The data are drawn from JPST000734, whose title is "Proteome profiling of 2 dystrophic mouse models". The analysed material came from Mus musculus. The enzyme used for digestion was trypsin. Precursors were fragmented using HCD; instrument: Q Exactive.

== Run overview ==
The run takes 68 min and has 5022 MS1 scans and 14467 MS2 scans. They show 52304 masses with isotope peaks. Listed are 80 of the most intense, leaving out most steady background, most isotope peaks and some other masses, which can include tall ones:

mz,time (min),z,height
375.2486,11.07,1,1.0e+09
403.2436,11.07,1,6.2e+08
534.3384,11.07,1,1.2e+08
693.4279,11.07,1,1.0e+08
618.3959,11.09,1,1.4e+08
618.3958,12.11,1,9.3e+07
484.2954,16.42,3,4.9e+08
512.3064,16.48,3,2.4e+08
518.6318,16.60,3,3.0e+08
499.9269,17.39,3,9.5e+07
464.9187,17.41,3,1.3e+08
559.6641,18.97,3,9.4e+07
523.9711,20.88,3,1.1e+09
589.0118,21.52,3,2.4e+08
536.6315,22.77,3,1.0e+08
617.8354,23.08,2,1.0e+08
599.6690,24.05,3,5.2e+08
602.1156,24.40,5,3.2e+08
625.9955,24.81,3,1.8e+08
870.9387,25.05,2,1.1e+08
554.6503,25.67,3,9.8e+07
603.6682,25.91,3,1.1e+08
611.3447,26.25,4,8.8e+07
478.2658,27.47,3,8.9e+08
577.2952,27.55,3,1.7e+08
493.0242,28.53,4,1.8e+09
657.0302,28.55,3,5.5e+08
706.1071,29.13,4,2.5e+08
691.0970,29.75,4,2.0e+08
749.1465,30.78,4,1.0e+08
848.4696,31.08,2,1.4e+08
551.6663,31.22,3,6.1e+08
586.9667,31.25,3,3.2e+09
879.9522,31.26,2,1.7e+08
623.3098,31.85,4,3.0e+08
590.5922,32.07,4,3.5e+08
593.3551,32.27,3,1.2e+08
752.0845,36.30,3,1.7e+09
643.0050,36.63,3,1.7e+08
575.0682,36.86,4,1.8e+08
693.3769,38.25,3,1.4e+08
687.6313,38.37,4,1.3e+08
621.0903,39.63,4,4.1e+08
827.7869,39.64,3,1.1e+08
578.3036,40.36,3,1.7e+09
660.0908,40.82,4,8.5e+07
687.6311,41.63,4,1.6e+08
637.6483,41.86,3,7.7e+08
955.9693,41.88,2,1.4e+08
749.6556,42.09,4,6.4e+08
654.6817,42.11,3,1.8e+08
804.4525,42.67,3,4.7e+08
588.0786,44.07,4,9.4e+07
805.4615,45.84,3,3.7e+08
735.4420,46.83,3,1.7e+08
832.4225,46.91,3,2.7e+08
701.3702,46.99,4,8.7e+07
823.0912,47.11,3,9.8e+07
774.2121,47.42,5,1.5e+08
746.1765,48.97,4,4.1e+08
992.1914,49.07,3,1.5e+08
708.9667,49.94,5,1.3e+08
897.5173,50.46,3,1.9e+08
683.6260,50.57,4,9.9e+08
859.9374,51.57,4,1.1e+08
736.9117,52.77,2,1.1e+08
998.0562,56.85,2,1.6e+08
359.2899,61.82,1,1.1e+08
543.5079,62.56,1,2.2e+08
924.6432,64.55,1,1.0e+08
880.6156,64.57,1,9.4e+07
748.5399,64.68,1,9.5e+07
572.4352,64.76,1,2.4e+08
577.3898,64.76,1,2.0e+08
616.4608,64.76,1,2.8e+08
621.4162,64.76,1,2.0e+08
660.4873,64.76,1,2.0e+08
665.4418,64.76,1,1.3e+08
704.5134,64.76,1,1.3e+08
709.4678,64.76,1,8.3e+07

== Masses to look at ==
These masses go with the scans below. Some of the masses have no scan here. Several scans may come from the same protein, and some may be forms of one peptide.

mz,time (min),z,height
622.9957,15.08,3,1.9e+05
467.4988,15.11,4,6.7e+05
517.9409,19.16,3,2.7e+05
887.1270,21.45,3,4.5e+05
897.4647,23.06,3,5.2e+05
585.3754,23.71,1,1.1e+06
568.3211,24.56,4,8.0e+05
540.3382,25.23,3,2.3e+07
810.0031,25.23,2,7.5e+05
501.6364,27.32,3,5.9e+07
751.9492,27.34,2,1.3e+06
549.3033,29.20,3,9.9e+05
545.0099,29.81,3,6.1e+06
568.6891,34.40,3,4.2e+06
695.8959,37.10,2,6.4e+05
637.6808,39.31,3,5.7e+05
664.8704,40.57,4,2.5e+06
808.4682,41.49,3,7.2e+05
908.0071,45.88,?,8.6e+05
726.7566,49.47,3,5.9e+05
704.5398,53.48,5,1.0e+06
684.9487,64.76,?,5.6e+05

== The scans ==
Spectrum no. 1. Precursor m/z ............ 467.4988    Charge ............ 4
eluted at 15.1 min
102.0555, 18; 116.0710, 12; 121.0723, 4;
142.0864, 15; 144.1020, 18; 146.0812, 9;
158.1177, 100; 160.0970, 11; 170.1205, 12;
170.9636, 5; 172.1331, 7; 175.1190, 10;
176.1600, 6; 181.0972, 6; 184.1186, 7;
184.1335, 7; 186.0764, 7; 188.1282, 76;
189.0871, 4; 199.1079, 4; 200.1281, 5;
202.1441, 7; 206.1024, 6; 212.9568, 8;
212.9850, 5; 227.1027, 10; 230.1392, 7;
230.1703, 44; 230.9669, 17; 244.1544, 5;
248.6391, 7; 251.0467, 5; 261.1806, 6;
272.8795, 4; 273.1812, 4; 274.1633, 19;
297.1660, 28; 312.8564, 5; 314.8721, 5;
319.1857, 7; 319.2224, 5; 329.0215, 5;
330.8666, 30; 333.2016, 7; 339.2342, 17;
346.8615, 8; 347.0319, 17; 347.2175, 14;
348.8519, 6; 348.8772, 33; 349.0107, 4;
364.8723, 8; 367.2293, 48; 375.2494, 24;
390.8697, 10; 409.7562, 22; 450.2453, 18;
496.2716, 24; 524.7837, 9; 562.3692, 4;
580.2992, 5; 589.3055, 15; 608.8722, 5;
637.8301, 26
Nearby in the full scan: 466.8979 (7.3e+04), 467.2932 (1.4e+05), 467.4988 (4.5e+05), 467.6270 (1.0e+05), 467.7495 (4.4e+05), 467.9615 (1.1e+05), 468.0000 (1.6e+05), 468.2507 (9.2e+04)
Identified fragments: 102.0555 is imm(E) | 175.1190 is y1 | 184.1186 is b1++ | 230.1703 is tag ion | 248.6391 is b2++ | 297.1660 is b3++ | 339.2342 is a1 | 367.2293 is b1 | 409.7562 is y5++ | 496.2716 is b2 | 524.7837 is y7++ | 580.2992 is y8-H2O++ | 589.3055 is y8++ | 637.8301 is y9++
Best candidate: (tmt)-HEPPEDDK(tmt)ASQR
Estimated probability: 99%
Source protein: Calsequestrin-1 (Casq1, O09165)

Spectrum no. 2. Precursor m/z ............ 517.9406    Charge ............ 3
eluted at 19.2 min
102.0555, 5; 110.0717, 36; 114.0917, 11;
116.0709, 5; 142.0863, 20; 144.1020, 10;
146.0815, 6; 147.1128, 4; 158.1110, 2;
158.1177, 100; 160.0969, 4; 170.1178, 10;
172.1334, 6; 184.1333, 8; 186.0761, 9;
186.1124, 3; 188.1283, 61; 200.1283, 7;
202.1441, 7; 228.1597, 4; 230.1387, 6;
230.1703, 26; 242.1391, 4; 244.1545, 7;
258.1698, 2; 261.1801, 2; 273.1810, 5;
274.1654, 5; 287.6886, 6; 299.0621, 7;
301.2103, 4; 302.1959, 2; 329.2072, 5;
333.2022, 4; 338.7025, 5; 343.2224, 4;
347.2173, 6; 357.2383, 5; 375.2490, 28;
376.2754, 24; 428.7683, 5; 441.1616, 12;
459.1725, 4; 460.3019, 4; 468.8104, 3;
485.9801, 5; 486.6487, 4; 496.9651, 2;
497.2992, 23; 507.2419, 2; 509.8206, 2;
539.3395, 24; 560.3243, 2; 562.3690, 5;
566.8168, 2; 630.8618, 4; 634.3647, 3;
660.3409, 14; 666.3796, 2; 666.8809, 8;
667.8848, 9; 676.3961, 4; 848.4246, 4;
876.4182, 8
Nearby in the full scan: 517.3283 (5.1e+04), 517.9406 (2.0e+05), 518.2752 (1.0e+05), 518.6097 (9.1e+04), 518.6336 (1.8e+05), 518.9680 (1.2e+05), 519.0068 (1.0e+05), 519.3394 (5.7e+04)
Identified fragments: 102.0555 is imm(E) | 110.0717 is imm(H) | 230.1703 is tag ion | 338.7025 is y3++ | 376.2754 is y1 | 507.2419 is b6++ | 539.3395 is y2 | 660.3409 is b3 | 676.3961 is y3 | 848.4246 is a5 | 876.4182 is b5
Best candidate: (tmt)-SK(succ)DSEHYK(tmt)
Estimated probability: 85%
Source protein: Calsequestrin-1 (Casq1, O09165)

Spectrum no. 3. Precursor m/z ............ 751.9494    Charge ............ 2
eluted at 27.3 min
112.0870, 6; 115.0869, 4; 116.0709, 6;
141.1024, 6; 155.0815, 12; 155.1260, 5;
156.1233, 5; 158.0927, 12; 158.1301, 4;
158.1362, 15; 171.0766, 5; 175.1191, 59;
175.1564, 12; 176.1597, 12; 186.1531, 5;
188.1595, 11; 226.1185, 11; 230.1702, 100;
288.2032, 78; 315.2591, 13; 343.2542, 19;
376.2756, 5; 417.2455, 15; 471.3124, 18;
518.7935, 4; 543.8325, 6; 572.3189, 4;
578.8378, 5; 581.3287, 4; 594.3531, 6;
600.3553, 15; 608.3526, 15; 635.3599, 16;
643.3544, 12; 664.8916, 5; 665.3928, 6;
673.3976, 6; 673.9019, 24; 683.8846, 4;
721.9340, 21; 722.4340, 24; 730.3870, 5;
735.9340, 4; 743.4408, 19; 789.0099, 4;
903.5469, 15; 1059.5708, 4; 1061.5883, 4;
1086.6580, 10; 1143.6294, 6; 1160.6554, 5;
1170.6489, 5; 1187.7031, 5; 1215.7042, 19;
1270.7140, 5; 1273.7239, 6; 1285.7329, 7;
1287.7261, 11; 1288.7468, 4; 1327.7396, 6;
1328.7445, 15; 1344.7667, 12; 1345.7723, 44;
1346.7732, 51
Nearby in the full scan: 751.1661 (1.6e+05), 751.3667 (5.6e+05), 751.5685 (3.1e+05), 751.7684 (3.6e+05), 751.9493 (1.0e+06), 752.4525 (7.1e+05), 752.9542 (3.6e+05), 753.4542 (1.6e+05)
Identified fragments: 112.0870 is imm(R-NH3) | 158.0927 is y1-NH3 | 175.1191 is y1 | 230.1702 is tag ion | 288.2032 is y2 | 315.2591 is a1 | 343.2542 is b1 | 417.2455 is y3 | 471.3124 is b2 | 543.8325 is b5++ | 572.3189 is y7-NH3++ | 600.3553 is b3 | 608.3526 is b6++ | 664.8916 is b7++ | 665.3928 is b7++ isotope | 743.4408 is precursor-NH3++ | 903.5469 is y5 | 1086.6580 is b5 | 1143.6294 is y7-NH3 | 1160.6554 is y7 | 1187.7031 is a6 | 1215.7042 is b6
Best candidate: (tmt)-LQEK(tmt)EELR
Estimated probability: 99%
Source protein: Lamin-B1 (Lmnb1, P14733) (or a close relative)

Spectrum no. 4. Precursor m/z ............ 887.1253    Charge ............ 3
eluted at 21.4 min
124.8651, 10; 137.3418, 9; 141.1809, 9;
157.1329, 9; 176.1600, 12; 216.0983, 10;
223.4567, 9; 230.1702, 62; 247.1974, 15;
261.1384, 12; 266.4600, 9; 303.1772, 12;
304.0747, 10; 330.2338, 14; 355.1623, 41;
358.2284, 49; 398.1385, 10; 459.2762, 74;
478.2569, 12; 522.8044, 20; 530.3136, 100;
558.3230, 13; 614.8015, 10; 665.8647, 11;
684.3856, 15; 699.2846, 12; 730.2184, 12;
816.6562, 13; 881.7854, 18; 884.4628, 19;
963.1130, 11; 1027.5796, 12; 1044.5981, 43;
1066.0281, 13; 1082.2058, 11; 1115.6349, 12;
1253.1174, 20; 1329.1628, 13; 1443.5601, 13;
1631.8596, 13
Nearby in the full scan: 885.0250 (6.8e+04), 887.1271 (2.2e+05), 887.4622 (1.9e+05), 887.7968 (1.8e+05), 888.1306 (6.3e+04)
Identified fragments: 216.0983 is int SQ | 230.1702 is tag ion | 303.1772 is y3 | 330.2338 is a1 | 355.1623 is int PGAE | 358.2284 is b1 | 459.2762 is b2 | 522.8044 is y8++ | 530.3136 is b3 | 558.3230 is y9++ | 665.8647 is y11++ | 684.3856 is b5 | 884.4628 is b7 | 1027.5796 is y8-NH3 | 1044.5981 is y8 | 1115.6349 is y9
Best candidate: (tmt)-QTAPGAEAEGSTSQAPGK(tmt)TEGAR
Estimated probability: 90%
Source protein: Alpha-taxilin (Txlna, Q6PAM1)

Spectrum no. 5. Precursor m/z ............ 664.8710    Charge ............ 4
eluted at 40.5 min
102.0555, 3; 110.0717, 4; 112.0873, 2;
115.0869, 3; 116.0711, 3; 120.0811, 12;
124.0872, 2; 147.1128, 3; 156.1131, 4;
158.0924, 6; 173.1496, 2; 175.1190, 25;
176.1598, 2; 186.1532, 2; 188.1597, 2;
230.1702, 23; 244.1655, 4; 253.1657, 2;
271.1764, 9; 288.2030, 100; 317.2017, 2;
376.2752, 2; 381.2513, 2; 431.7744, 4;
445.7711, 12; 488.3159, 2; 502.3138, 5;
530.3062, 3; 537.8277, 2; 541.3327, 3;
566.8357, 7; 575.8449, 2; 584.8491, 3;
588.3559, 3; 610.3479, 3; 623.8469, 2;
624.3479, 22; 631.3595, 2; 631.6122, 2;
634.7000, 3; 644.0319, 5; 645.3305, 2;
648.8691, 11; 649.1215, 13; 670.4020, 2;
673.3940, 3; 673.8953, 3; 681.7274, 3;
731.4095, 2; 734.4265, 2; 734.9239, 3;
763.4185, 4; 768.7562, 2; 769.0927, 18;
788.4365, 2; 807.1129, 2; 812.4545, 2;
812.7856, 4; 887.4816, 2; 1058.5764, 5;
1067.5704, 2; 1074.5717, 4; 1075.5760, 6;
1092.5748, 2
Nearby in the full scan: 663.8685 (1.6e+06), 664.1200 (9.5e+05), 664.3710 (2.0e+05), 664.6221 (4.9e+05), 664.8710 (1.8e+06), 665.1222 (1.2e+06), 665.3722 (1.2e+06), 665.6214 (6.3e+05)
Identified fragments: 102.0555 is imm(E) | 112.0873 is imm(R-NH3) | 120.0811 is imm(F) | 158.0924 is y1-NH3 | 175.1190 is y1 | 230.1702 is tag ion | 271.1764 is y2-NH3 | 288.2030 is y2 | 317.2017 is b1 | 381.2513 is b3++ | 445.7711 is b4++ | 502.3138 is b5++ | 566.8357 is b6++ | 624.3479 is b7++ | 648.8691 is precursor-CH4SO++++ | 649.1215 is precursor-CH4SO++++ isotope
Best candidate: (tmt)-SSK(tmt)ELEDM(ox)NQK(tmt)LFDLR
Estimated probability: 99%
Source protein: Troponin I, fast skeletal muscle (Tnni2, P13412)

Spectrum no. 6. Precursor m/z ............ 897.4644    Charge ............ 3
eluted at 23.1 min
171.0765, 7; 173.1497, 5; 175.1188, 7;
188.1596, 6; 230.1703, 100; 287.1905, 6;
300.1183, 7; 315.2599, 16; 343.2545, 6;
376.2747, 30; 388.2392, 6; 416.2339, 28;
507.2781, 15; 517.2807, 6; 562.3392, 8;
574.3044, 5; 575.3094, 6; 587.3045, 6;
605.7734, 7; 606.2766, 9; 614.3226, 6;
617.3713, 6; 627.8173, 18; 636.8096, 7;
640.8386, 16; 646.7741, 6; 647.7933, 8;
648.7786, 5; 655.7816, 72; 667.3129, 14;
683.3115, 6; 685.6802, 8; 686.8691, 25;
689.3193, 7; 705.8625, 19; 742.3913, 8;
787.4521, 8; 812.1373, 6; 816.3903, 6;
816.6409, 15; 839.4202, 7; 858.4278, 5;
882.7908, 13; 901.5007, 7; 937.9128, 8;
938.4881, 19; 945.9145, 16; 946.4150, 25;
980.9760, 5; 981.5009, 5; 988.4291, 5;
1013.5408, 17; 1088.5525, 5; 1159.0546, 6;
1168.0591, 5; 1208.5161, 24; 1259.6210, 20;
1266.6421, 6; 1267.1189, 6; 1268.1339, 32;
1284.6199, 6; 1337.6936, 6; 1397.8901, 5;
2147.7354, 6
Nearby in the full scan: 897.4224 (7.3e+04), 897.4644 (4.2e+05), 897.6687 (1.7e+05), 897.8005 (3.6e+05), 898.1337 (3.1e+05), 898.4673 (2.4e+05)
Identified fragments: 230.1703 is tag ion | 287.1905 is b1 | 300.1183 is int P(ox)GE | 376.2747 is y1 | 388.2392 is a2 | 416.2339 is b2 | 507.2781 is y8++ | 517.2807 is b3 | 562.3392 is y3 | 574.3044 is b4 | 627.8173 is b11++ | 640.8386 is y11++ | 705.8625 is b13++ | 742.3913 is b6 | 787.4521 is y6 | 839.4202 is b16++ | 938.4881 is b8-NH3 | 980.9760 is b19++ | 1013.5408 is y8 | 1337.6936 is y12
Best candidate: (tmt)-GETGPAGRP(ox)GEVGPP(ox)GP(ox)P(ox)GPAGEK(tmt)
Estimated probability: 70%
Source protein: Collagen alpha-1(I) chain (Col1a1, P11087), if the peptide is right

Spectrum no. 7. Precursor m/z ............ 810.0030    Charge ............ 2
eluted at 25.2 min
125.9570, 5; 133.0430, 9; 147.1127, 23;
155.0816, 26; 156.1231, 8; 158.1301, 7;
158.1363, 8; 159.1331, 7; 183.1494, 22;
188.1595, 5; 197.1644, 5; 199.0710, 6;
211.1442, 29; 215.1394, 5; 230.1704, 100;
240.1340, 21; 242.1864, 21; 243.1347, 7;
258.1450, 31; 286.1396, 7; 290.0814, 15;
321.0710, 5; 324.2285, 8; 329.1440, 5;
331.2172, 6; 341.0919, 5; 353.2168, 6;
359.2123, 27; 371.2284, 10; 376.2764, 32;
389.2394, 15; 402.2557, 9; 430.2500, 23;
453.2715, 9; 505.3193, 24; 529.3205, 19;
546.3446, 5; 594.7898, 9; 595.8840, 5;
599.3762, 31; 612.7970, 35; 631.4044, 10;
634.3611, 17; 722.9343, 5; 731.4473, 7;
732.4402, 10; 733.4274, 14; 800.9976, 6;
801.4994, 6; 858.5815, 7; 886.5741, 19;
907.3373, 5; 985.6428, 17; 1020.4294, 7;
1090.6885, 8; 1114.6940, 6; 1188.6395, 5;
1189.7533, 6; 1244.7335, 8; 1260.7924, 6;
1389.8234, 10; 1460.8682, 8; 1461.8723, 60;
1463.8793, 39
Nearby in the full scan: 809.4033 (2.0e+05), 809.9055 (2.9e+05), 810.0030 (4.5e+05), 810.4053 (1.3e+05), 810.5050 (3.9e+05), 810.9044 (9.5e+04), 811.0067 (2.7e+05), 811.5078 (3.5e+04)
Identified fragments: 230.1704 is tag ion | 331.2172 is a1 | 359.2123 is b1 | 376.2764 is y1 | 402.2557 is a2 | 430.2500 is b2 | 505.3193 is y2 | 529.3205 is b3 | 634.3611 is y3 | 733.4274 is y4 | 800.9976 is precursor-H2O++ | 801.4994 is precursor-NH3++ | 858.5815 is a4 | 886.5741 is b4 | 985.6428 is b5 | 1090.6885 is y5 | 1114.6940 is b6 | 1189.7533 is y6 | 1260.7924 is y7
Best candidate: (tmt)-EAVK(tmt)VEEK(tmt)
Estimated probability: 99%
Source protein: Protein 4.1 (Epb41, P48193)

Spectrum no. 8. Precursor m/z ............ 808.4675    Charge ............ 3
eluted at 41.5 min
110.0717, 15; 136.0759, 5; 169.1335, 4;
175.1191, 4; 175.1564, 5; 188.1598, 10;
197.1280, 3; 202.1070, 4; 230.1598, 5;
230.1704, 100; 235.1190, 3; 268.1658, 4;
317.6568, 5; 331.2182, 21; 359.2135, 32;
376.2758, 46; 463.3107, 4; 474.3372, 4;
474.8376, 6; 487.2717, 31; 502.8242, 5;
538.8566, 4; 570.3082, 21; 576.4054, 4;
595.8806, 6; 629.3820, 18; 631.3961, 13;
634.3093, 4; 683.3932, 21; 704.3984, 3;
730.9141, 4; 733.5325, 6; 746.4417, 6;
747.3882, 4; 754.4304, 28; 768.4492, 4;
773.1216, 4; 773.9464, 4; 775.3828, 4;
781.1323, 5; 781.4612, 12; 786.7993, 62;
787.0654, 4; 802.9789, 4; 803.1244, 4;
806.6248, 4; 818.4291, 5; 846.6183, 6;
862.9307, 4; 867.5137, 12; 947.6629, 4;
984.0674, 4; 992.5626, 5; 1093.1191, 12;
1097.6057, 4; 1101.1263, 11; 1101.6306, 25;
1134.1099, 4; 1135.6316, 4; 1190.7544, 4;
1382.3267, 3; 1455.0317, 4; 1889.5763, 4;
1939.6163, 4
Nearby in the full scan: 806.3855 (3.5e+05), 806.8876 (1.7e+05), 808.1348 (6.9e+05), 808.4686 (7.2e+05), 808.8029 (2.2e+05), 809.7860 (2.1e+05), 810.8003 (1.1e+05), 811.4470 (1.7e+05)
Identified fragments: 230.1704 is tag ion | 331.2182 is a1 | 359.2135 is b1 | 376.2758 is y1 | 474.3372 is y4++ | 474.8376 is y4++ isotope | 487.2717 is b2 | 538.8566 is y5++ | 570.3082 is b3-CH4SO | 595.8806 is y6++ | 631.3961 is y7++ | 634.3093 is b3 | 683.3932 is b4-CH4SO | 733.5325 is y2 | 746.4417 is y9++ | 747.3882 is b4 | 754.4304 is b5-CH4SO | 786.7993 is precursor-CH4SO+++ | 802.9789 is y10++ | 818.4291 is b5 | 846.6183 is y3 | 867.5137 is b6-CH4SO | 947.6629 is y4 | 1097.6057 is b8-CH4SO | 1190.7544 is y6
Best candidate: (tmt)-EQM(ox)IALTEANETLK(tmt)K(tmt) via the M+1 peak
Estimated probability: 99%
Source protein: Golgin subfamily A member 3 (Golga3, P55937)

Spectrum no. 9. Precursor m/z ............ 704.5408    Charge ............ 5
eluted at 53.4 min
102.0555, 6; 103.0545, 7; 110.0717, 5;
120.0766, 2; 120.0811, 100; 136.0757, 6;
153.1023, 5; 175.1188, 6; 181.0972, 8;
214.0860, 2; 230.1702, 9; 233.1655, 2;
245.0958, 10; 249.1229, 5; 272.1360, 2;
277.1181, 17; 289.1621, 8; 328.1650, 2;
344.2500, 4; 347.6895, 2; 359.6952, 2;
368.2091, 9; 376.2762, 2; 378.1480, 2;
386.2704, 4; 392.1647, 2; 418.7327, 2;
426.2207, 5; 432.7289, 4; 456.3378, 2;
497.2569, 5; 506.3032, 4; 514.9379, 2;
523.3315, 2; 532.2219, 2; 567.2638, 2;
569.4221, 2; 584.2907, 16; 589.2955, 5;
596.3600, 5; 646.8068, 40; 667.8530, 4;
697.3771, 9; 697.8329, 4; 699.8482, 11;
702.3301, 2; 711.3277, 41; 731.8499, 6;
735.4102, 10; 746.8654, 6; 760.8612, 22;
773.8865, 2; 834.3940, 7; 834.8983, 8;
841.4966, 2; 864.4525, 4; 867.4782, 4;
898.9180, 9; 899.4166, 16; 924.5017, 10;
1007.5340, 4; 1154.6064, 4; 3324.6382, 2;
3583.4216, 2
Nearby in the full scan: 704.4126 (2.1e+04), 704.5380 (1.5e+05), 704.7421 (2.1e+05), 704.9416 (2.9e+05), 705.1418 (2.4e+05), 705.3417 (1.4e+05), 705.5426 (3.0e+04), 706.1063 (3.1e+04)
Identified fragments: 102.0555 is imm(E) | 110.0717 is imm(H) | 120.0811 is imm(F) | 175.1188 is y1 | 230.1702 is tag ion | 245.0958 is int PM(ox) | 249.1229 is int FE-CO | 272.1360 is y2-NH3 | 277.1181 is int FE | 289.1621 is y2 | 359.6952 is b4-NH3++ | 368.2091 is b4++ | 386.2704 is b1 | 392.1647 is int FPM(ox) | 426.2207 is y3 | 432.7289 is b5++ | 497.2569 is y4 | 506.3032 is b2-NH3 | 523.3315 is b2 | 567.2638 is y5-NH3 | 584.2907 is y5 | 589.2955 is b8++ | 646.8068 is b9++ | 697.3771 is y6 | 699.8482 is y13-CH4SO++ | 702.3301 is b10-H2O++ | 711.3277 is b10++ | 731.8499 is y13++ | 735.4102 is b4 | 760.8612 is b11++ | 834.3940 is b12++ | 834.8983 is b12++ isotope | 864.4525 is b5 | 867.4782 is y8 | 898.9180 is b13++ | 899.4166 is b13++ isotope | 924.5017 is y9 | 1007.5340 is y10-CH4SO | 1154.6064 is y11-CH4SO
Best candidate: (tmt)-RHPDEPSEDEVFELFPM(ox)FM(ox)GGLLSAHNR
Estimated probability: 99%
Source protein: NLR family member X1 (Nlrx1, Q3TL44)

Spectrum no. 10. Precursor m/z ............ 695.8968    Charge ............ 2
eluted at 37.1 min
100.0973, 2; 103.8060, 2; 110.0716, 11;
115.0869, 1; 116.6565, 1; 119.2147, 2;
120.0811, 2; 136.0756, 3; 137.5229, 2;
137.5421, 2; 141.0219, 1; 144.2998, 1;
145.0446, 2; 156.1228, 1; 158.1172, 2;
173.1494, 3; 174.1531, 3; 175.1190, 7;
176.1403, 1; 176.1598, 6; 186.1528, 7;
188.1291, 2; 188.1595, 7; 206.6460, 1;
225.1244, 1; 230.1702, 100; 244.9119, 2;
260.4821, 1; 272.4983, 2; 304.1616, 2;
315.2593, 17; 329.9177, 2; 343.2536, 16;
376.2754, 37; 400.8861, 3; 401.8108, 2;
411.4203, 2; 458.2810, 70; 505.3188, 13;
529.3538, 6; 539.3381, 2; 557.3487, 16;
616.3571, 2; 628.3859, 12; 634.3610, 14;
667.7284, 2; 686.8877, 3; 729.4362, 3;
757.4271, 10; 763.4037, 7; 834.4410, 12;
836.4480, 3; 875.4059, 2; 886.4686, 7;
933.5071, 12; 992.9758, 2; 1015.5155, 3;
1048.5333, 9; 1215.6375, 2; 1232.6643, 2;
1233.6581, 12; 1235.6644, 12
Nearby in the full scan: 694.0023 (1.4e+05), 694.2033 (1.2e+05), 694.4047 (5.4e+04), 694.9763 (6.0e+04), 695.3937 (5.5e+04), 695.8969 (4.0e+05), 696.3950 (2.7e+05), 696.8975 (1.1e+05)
Identified fragments: 230.1702 is tag ion | 315.2593 is a1 | 343.2536 is b1 | 376.2754 is y1 | 458.2810 is b2 | 505.3188 is y2 | 529.3538 is a3 | 539.3381 is b3-H2O | 557.3487 is b3 | 628.3859 is b4 | 634.3610 is y3 | 686.8877 is precursor-H2O++ | 729.4362 is a5 | 757.4271 is b5 | 763.4037 is y4 | 834.4410 is y5 | 886.4686 is b6 | 933.5071 is y6 | 1015.5155 is b7 | 1048.5333 is y7
Best candidate: (tmt)-IDVAEEEK(tmt)
Estimated probability: 99%
Source protein: Troponin I, fast skeletal muscle (Tnni2, P13412)

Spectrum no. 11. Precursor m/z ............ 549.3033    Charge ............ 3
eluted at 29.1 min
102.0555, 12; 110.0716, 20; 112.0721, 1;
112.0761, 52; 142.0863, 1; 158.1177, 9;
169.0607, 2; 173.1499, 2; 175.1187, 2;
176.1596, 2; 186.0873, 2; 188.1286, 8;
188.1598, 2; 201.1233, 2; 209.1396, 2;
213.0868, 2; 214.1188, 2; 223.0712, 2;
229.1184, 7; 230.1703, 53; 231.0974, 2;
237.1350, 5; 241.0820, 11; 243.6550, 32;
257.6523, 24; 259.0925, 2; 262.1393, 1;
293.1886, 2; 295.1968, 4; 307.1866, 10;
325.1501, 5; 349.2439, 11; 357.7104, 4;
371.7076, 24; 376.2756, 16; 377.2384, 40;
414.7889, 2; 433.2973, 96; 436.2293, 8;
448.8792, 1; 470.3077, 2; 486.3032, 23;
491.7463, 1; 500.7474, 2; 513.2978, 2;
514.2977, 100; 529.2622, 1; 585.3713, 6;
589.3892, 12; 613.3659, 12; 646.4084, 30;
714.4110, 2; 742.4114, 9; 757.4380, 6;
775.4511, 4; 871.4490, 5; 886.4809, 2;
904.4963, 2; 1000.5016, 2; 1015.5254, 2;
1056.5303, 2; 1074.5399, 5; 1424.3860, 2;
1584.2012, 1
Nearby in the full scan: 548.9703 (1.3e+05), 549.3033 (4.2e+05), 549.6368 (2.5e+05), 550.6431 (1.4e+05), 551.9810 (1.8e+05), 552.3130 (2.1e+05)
Identified fragments: 230.1703 is tag ion | 349.2439 is a1 | 376.2756 is y1 | 377.2384 is b1 | 433.2973 is y2
Best candidate: (tmt)-FGFSQDSGRGK(tmt) via the M+2 peak
Estimated probability: 35%

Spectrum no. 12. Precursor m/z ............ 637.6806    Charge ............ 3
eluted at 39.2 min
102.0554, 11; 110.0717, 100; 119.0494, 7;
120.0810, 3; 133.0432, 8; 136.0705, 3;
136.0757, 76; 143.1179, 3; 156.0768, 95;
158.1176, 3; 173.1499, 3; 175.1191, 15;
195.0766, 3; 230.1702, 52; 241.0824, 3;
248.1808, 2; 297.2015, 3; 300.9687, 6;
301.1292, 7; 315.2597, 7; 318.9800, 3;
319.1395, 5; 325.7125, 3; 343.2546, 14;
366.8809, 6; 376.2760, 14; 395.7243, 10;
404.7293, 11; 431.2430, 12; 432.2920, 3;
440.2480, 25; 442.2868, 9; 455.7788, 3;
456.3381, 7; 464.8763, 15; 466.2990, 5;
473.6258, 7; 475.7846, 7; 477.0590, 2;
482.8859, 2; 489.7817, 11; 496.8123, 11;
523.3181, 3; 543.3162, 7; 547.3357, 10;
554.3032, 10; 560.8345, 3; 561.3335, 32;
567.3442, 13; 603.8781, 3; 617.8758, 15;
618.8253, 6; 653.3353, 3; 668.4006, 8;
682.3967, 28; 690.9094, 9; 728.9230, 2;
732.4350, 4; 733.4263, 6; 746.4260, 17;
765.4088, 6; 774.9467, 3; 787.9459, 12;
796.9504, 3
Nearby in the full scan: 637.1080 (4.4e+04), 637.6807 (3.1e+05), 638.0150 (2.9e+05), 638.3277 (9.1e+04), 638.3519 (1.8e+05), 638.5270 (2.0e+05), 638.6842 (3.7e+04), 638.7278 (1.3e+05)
Identified fragments: 102.0554 is imm(E) | 110.0717 is imm(H) | 136.0757 is imm(Y) | 156.0768 is y1 | 230.1702 is tag ion | 301.1292 is y2-H2O | 315.2597 is a1 | 319.1395 is y2 | 343.2546 is b1 | 432.2920 is b3++ | 496.8123 is b4++ | 561.3335 is b5++ | 617.8758 is b6++ | 682.3967 is b7++ | 746.4260 is b8++ | 787.9459 is b9-H2O++ | 796.9504 is b9++
Best candidate: (tmt)-LYK(tmt)EELEQTYH
Estimated probability: 99%
Source protein: Lamin-B1 (Lmnb1, P14733)

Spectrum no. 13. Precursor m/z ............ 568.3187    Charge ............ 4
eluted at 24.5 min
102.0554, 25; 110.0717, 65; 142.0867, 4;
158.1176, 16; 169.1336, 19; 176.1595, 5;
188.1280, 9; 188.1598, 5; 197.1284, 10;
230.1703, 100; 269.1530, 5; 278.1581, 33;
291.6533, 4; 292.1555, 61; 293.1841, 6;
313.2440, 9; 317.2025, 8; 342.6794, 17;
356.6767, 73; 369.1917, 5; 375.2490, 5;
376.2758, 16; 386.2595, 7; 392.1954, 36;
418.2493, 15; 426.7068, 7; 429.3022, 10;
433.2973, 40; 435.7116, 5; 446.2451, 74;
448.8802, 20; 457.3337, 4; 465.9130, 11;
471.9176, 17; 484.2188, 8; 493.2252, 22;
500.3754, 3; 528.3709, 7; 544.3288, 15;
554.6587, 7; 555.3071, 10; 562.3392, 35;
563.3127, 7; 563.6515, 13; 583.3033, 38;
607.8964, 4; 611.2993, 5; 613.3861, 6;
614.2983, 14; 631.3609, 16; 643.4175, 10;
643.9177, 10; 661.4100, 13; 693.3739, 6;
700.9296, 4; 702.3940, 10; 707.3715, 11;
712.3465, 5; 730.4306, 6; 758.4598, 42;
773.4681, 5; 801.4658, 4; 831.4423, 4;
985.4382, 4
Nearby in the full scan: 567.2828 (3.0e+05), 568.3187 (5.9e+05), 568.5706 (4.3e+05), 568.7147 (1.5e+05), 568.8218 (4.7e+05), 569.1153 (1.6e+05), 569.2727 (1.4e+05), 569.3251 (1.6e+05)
Identified fragments: 102.0554 is imm(E) | 110.0717 is imm(H) | 169.1336 is int VP-CO | 197.1284 is int VP | 230.1703 is tag ion | 292.1555 is b3++ | 317.2025 is b1 | 356.6767 is b4++ | 376.2758 is y1 | 392.1954 is b5++ | 418.2493 is a2 | 426.7068 is b6-H2O++ | 429.3022 is int AK(tmt) | 433.2973 is y2 | 435.7116 is b6++ | 446.2451 is b2 | 457.3337 is int K(tmt)V | 471.9176 is b9+++ | 484.2188 is b7-H2O++ | 493.2252 is b7++ | 528.3709 is int AK(tmt)V | 544.3288 is y3-H2O | 555.3071 is a3 | 562.3392 is y3 | 583.3033 is b3 | 607.8964 is y7++ | 631.3609 is int SDAK(tmt) | 643.4175 is y8++ | 643.9177 is y8++ isotope | 661.4100 is y4 | 700.9296 is y9++ | 707.3715 is b9++ | 712.3465 is b4 | 758.4598 is y5 | 985.4382 is b7
Best candidate: (tmt)-SEHEASDAK(tmt)VPVEGK(tmt)
Estimated probability: 99%
Source protein: Ubiquitin carboxyl-terminal hydrolase 8 (Usp8, Q80U87)

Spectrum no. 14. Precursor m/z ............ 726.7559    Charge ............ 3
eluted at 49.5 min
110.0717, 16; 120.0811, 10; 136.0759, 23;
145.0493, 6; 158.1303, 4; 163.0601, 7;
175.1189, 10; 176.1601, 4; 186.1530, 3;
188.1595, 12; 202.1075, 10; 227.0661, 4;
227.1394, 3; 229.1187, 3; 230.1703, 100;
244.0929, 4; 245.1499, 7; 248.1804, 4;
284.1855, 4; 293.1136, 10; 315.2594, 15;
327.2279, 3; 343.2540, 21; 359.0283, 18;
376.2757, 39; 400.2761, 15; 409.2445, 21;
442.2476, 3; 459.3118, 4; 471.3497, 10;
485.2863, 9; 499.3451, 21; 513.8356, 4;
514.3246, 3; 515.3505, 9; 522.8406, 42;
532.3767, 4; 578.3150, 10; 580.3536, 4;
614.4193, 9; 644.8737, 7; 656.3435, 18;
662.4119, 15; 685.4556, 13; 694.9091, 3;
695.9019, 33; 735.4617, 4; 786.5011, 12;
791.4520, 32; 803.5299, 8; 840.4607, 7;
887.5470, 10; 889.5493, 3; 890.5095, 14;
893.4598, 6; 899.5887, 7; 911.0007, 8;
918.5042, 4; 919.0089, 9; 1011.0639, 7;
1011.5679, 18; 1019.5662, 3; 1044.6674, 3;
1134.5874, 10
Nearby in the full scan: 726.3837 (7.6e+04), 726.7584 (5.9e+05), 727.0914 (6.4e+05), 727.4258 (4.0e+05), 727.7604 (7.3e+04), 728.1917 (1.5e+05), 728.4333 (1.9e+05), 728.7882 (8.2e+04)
Identified fragments: 136.0759 is imm(Y) | 229.1187 is int EV | 230.1703 is tag ion | 244.0929 is int DQ | 293.1136 is int YE | 315.2594 is a1 | 343.2540 is b1 | 376.2757 is y1 | 400.2761 is b2 | 471.3497 is a3 | 499.3451 is b3 | 513.8356 is y7-H2O++ | 514.3246 is y7-NH3++ | 515.3505 is y2-NH3 | 522.8406 is y7++ | 532.3767 is y2 | 580.3536 is y8++ | 614.4193 is y3-NH3 | 644.8737 is y9++ | 662.4119 is b4 | 685.4556 is y4-NH3 | 786.5011 is y5-NH3 | 791.4520 is b5 | 803.5299 is y5 | 840.4607 is y12++ | 890.5095 is b6 | 899.5887 is y6-NH3 | 918.5042 is y14++ | 919.0089 is y14++ isotope | 1019.5662 is b7 | 1044.6674 is y7 | 1134.5874 is b8
Best candidate: (tmt)-LGVYEVEDQLTAVRK(tmt)
Estimated probability: 99%
Source protein: Prolyl endopeptidase FAP (Fap, P97321)

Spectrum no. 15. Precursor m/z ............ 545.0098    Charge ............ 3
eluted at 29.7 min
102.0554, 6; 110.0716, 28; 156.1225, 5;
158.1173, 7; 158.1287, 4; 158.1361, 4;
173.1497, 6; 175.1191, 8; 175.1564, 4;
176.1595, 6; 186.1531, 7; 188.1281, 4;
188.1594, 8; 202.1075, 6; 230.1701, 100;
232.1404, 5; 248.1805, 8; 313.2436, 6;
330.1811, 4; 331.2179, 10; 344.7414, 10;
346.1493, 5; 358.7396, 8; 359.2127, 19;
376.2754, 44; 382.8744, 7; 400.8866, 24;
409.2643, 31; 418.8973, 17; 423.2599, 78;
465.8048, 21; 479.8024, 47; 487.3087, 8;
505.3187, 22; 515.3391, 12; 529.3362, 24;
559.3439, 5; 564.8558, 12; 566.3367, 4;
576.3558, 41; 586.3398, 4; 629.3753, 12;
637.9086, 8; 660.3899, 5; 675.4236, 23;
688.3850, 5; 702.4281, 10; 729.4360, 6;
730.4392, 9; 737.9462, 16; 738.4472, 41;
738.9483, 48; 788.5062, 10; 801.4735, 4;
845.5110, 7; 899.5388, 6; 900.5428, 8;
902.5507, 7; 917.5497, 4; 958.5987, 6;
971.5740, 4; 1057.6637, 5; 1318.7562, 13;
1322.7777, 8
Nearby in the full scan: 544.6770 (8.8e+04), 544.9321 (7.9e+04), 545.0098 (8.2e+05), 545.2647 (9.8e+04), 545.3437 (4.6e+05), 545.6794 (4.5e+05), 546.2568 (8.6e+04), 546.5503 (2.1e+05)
Identified fragments: 102.0554 is imm(E) | 230.1701 is tag ion | 331.2179 is a1 | 358.7396 is b2++ | 359.2127 is b1 | 376.2754 is y1 | 423.2599 is b3++ | 479.8024 is b4++ | 487.3087 is y2-H2O | 505.3187 is y2 | 529.3362 is b5++ | 564.8558 is b6++ | 576.3558 is y3 | 629.3753 is b7++ | 637.9086 is y7++ | 675.4236 is y4 | 788.5062 is y5 | 845.5110 is b3 | 899.5388 is y6-H2O | 917.5497 is y6 | 958.5987 is b4 | 1057.6637 is b5
Best candidate: (tmt)-EK(tmt)ELVAEK(tmt)
Estimated probability: 99%
Source protein: Early endosome antigen 1 (Eea1, Q8BL66)

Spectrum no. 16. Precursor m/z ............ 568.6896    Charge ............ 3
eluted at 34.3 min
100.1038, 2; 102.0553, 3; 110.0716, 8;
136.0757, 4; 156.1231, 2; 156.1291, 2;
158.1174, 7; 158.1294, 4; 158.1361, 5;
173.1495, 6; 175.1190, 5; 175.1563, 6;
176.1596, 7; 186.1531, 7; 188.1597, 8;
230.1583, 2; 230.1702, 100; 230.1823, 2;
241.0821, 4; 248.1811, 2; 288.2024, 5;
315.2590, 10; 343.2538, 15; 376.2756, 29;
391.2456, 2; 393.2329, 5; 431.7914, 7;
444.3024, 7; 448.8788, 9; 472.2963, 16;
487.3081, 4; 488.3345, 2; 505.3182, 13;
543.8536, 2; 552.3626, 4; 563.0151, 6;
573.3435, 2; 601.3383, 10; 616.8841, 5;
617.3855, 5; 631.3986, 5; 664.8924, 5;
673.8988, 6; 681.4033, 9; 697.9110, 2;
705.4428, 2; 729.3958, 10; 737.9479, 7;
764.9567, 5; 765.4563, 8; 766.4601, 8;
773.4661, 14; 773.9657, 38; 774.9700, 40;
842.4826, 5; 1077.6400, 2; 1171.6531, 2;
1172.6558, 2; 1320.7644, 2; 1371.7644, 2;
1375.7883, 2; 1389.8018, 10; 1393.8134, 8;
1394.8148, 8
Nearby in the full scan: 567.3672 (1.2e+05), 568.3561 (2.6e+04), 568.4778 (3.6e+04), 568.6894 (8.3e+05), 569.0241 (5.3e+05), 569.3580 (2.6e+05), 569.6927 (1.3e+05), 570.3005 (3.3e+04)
Identified fragments: 102.0553 is imm(E) | 230.1702 is tag ion | 315.2590 is a1 | 343.2538 is b1 | 376.2756 is y1 | 431.7914 is y3++ | 444.3024 is a2 | 472.2963 is b2 | 487.3081 is y2-H2O | 488.3345 is y4++ | 505.3182 is y2 | 543.8536 is y5-NH3++ | 552.3626 is y5++ | 563.0151 is precursor-NH3+++ | 573.3435 is a3 | 601.3383 is b3 | 616.8841 is y6++ | 617.3855 is y6++ isotope | 664.8924 is b7++ | 681.4033 is y7++ | 729.3958 is b4 | 842.4826 is b5
Best candidate: (tmt)-LEEQLK(tmt)EK(tmt)
Estimated probability: 99%
Source protein: Early endosome antigen 1 (Eea1, Q8BL66)

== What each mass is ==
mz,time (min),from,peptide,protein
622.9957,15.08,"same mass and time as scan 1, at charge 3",(tmt)-HEPPEDDK(tmt)ASQR,Casq1
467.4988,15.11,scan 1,(tmt)-HEPPEDDK(tmt)ASQR,Casq1
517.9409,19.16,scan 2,(tmt)-SK(succ)DSEHYK(tmt),Casq1
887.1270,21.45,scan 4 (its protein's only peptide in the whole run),(tmt)-QTAPGAEAEGSTSQAPGK(tmt)TEGAR,Txlna (rests on one peptide)
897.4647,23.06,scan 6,(tmt)-GETGPAGRP(ox)GEVGPP(ox)GP(ox)P(ox)GPAGEK(tmt) (uncertain),"Col1a1, if the peptide is right"
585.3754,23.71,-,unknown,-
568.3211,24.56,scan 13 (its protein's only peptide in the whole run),(tmt)-SEHEASDAK(tmt)VPVEGK(tmt),Usp8 (rests on one peptide)
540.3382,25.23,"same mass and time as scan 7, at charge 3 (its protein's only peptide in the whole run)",(tmt)-EAVK(tmt)VEEK(tmt),Epb41 (rests on one peptide)
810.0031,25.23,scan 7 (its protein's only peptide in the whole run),(tmt)-EAVK(tmt)VEEK(tmt),Epb41 (rests on one peptide)
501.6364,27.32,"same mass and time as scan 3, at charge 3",(tmt)-LQEK(tmt)EELR,Lmnb1 (or a close relative)
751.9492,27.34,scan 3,(tmt)-LQEK(tmt)EELR,Lmnb1 (or a close relative)
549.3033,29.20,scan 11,(tmt)-FGFSQDSGRGK(tmt) via the M+2 peak (only a guess),-
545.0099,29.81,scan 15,(tmt)-EK(tmt)ELVAEK(tmt),Eea1
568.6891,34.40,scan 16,(tmt)-LEEQLK(tmt)EK(tmt),Eea1
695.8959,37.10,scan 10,(tmt)-IDVAEEEK(tmt),Tnni2
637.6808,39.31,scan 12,(tmt)-LYK(tmt)EELEQTYH,Lmnb1
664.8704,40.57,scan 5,(tmt)-SSK(tmt)ELEDM(ox)NQK(tmt)LFDLR,Tnni2
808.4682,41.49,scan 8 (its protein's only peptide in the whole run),(tmt)-EQM(ox)IALTEANETLK(tmt)K(tmt) via the M+1 peak,Golga3 (rests on one peptide)
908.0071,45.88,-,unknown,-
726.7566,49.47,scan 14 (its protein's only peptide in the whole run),(tmt)-LGVYEVEDQLTAVRK(tmt),Fap (rests on one peptide)
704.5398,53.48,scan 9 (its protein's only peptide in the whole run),(tmt)-RHPDEPSEDEVFELFPM(ox)FM(ox)GGLLSAHNR,Nlrx1 (rests on one peptide)
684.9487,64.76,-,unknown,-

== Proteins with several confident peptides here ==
- Scans 1 and 2: 2 peptides of Calsequestrin-1 (Casq1, O09165). These scans cover residues 72-83 and 188-195 of its 405 residues.
- Scans 3 and 12: 2 peptides of Lamin-B1 (Lmnb1, P14733). These scans cover residues 31-38 and 260-270 of its 588 residues. 1 of the peptides could also come from a close relative.
- Scans 5 and 10: 2 peptides of Troponin I, fast skeletal muscle (Tnni2, P13412). These scans cover residues 72-79 and 89-104 of its 182 residues.
- Scans 15 and 16: 2 peptides of Early endosome antigen 1 (Eea1, Q8BL66). These scans cover residues 465-472 and 1116-1123 of its 1411 residues.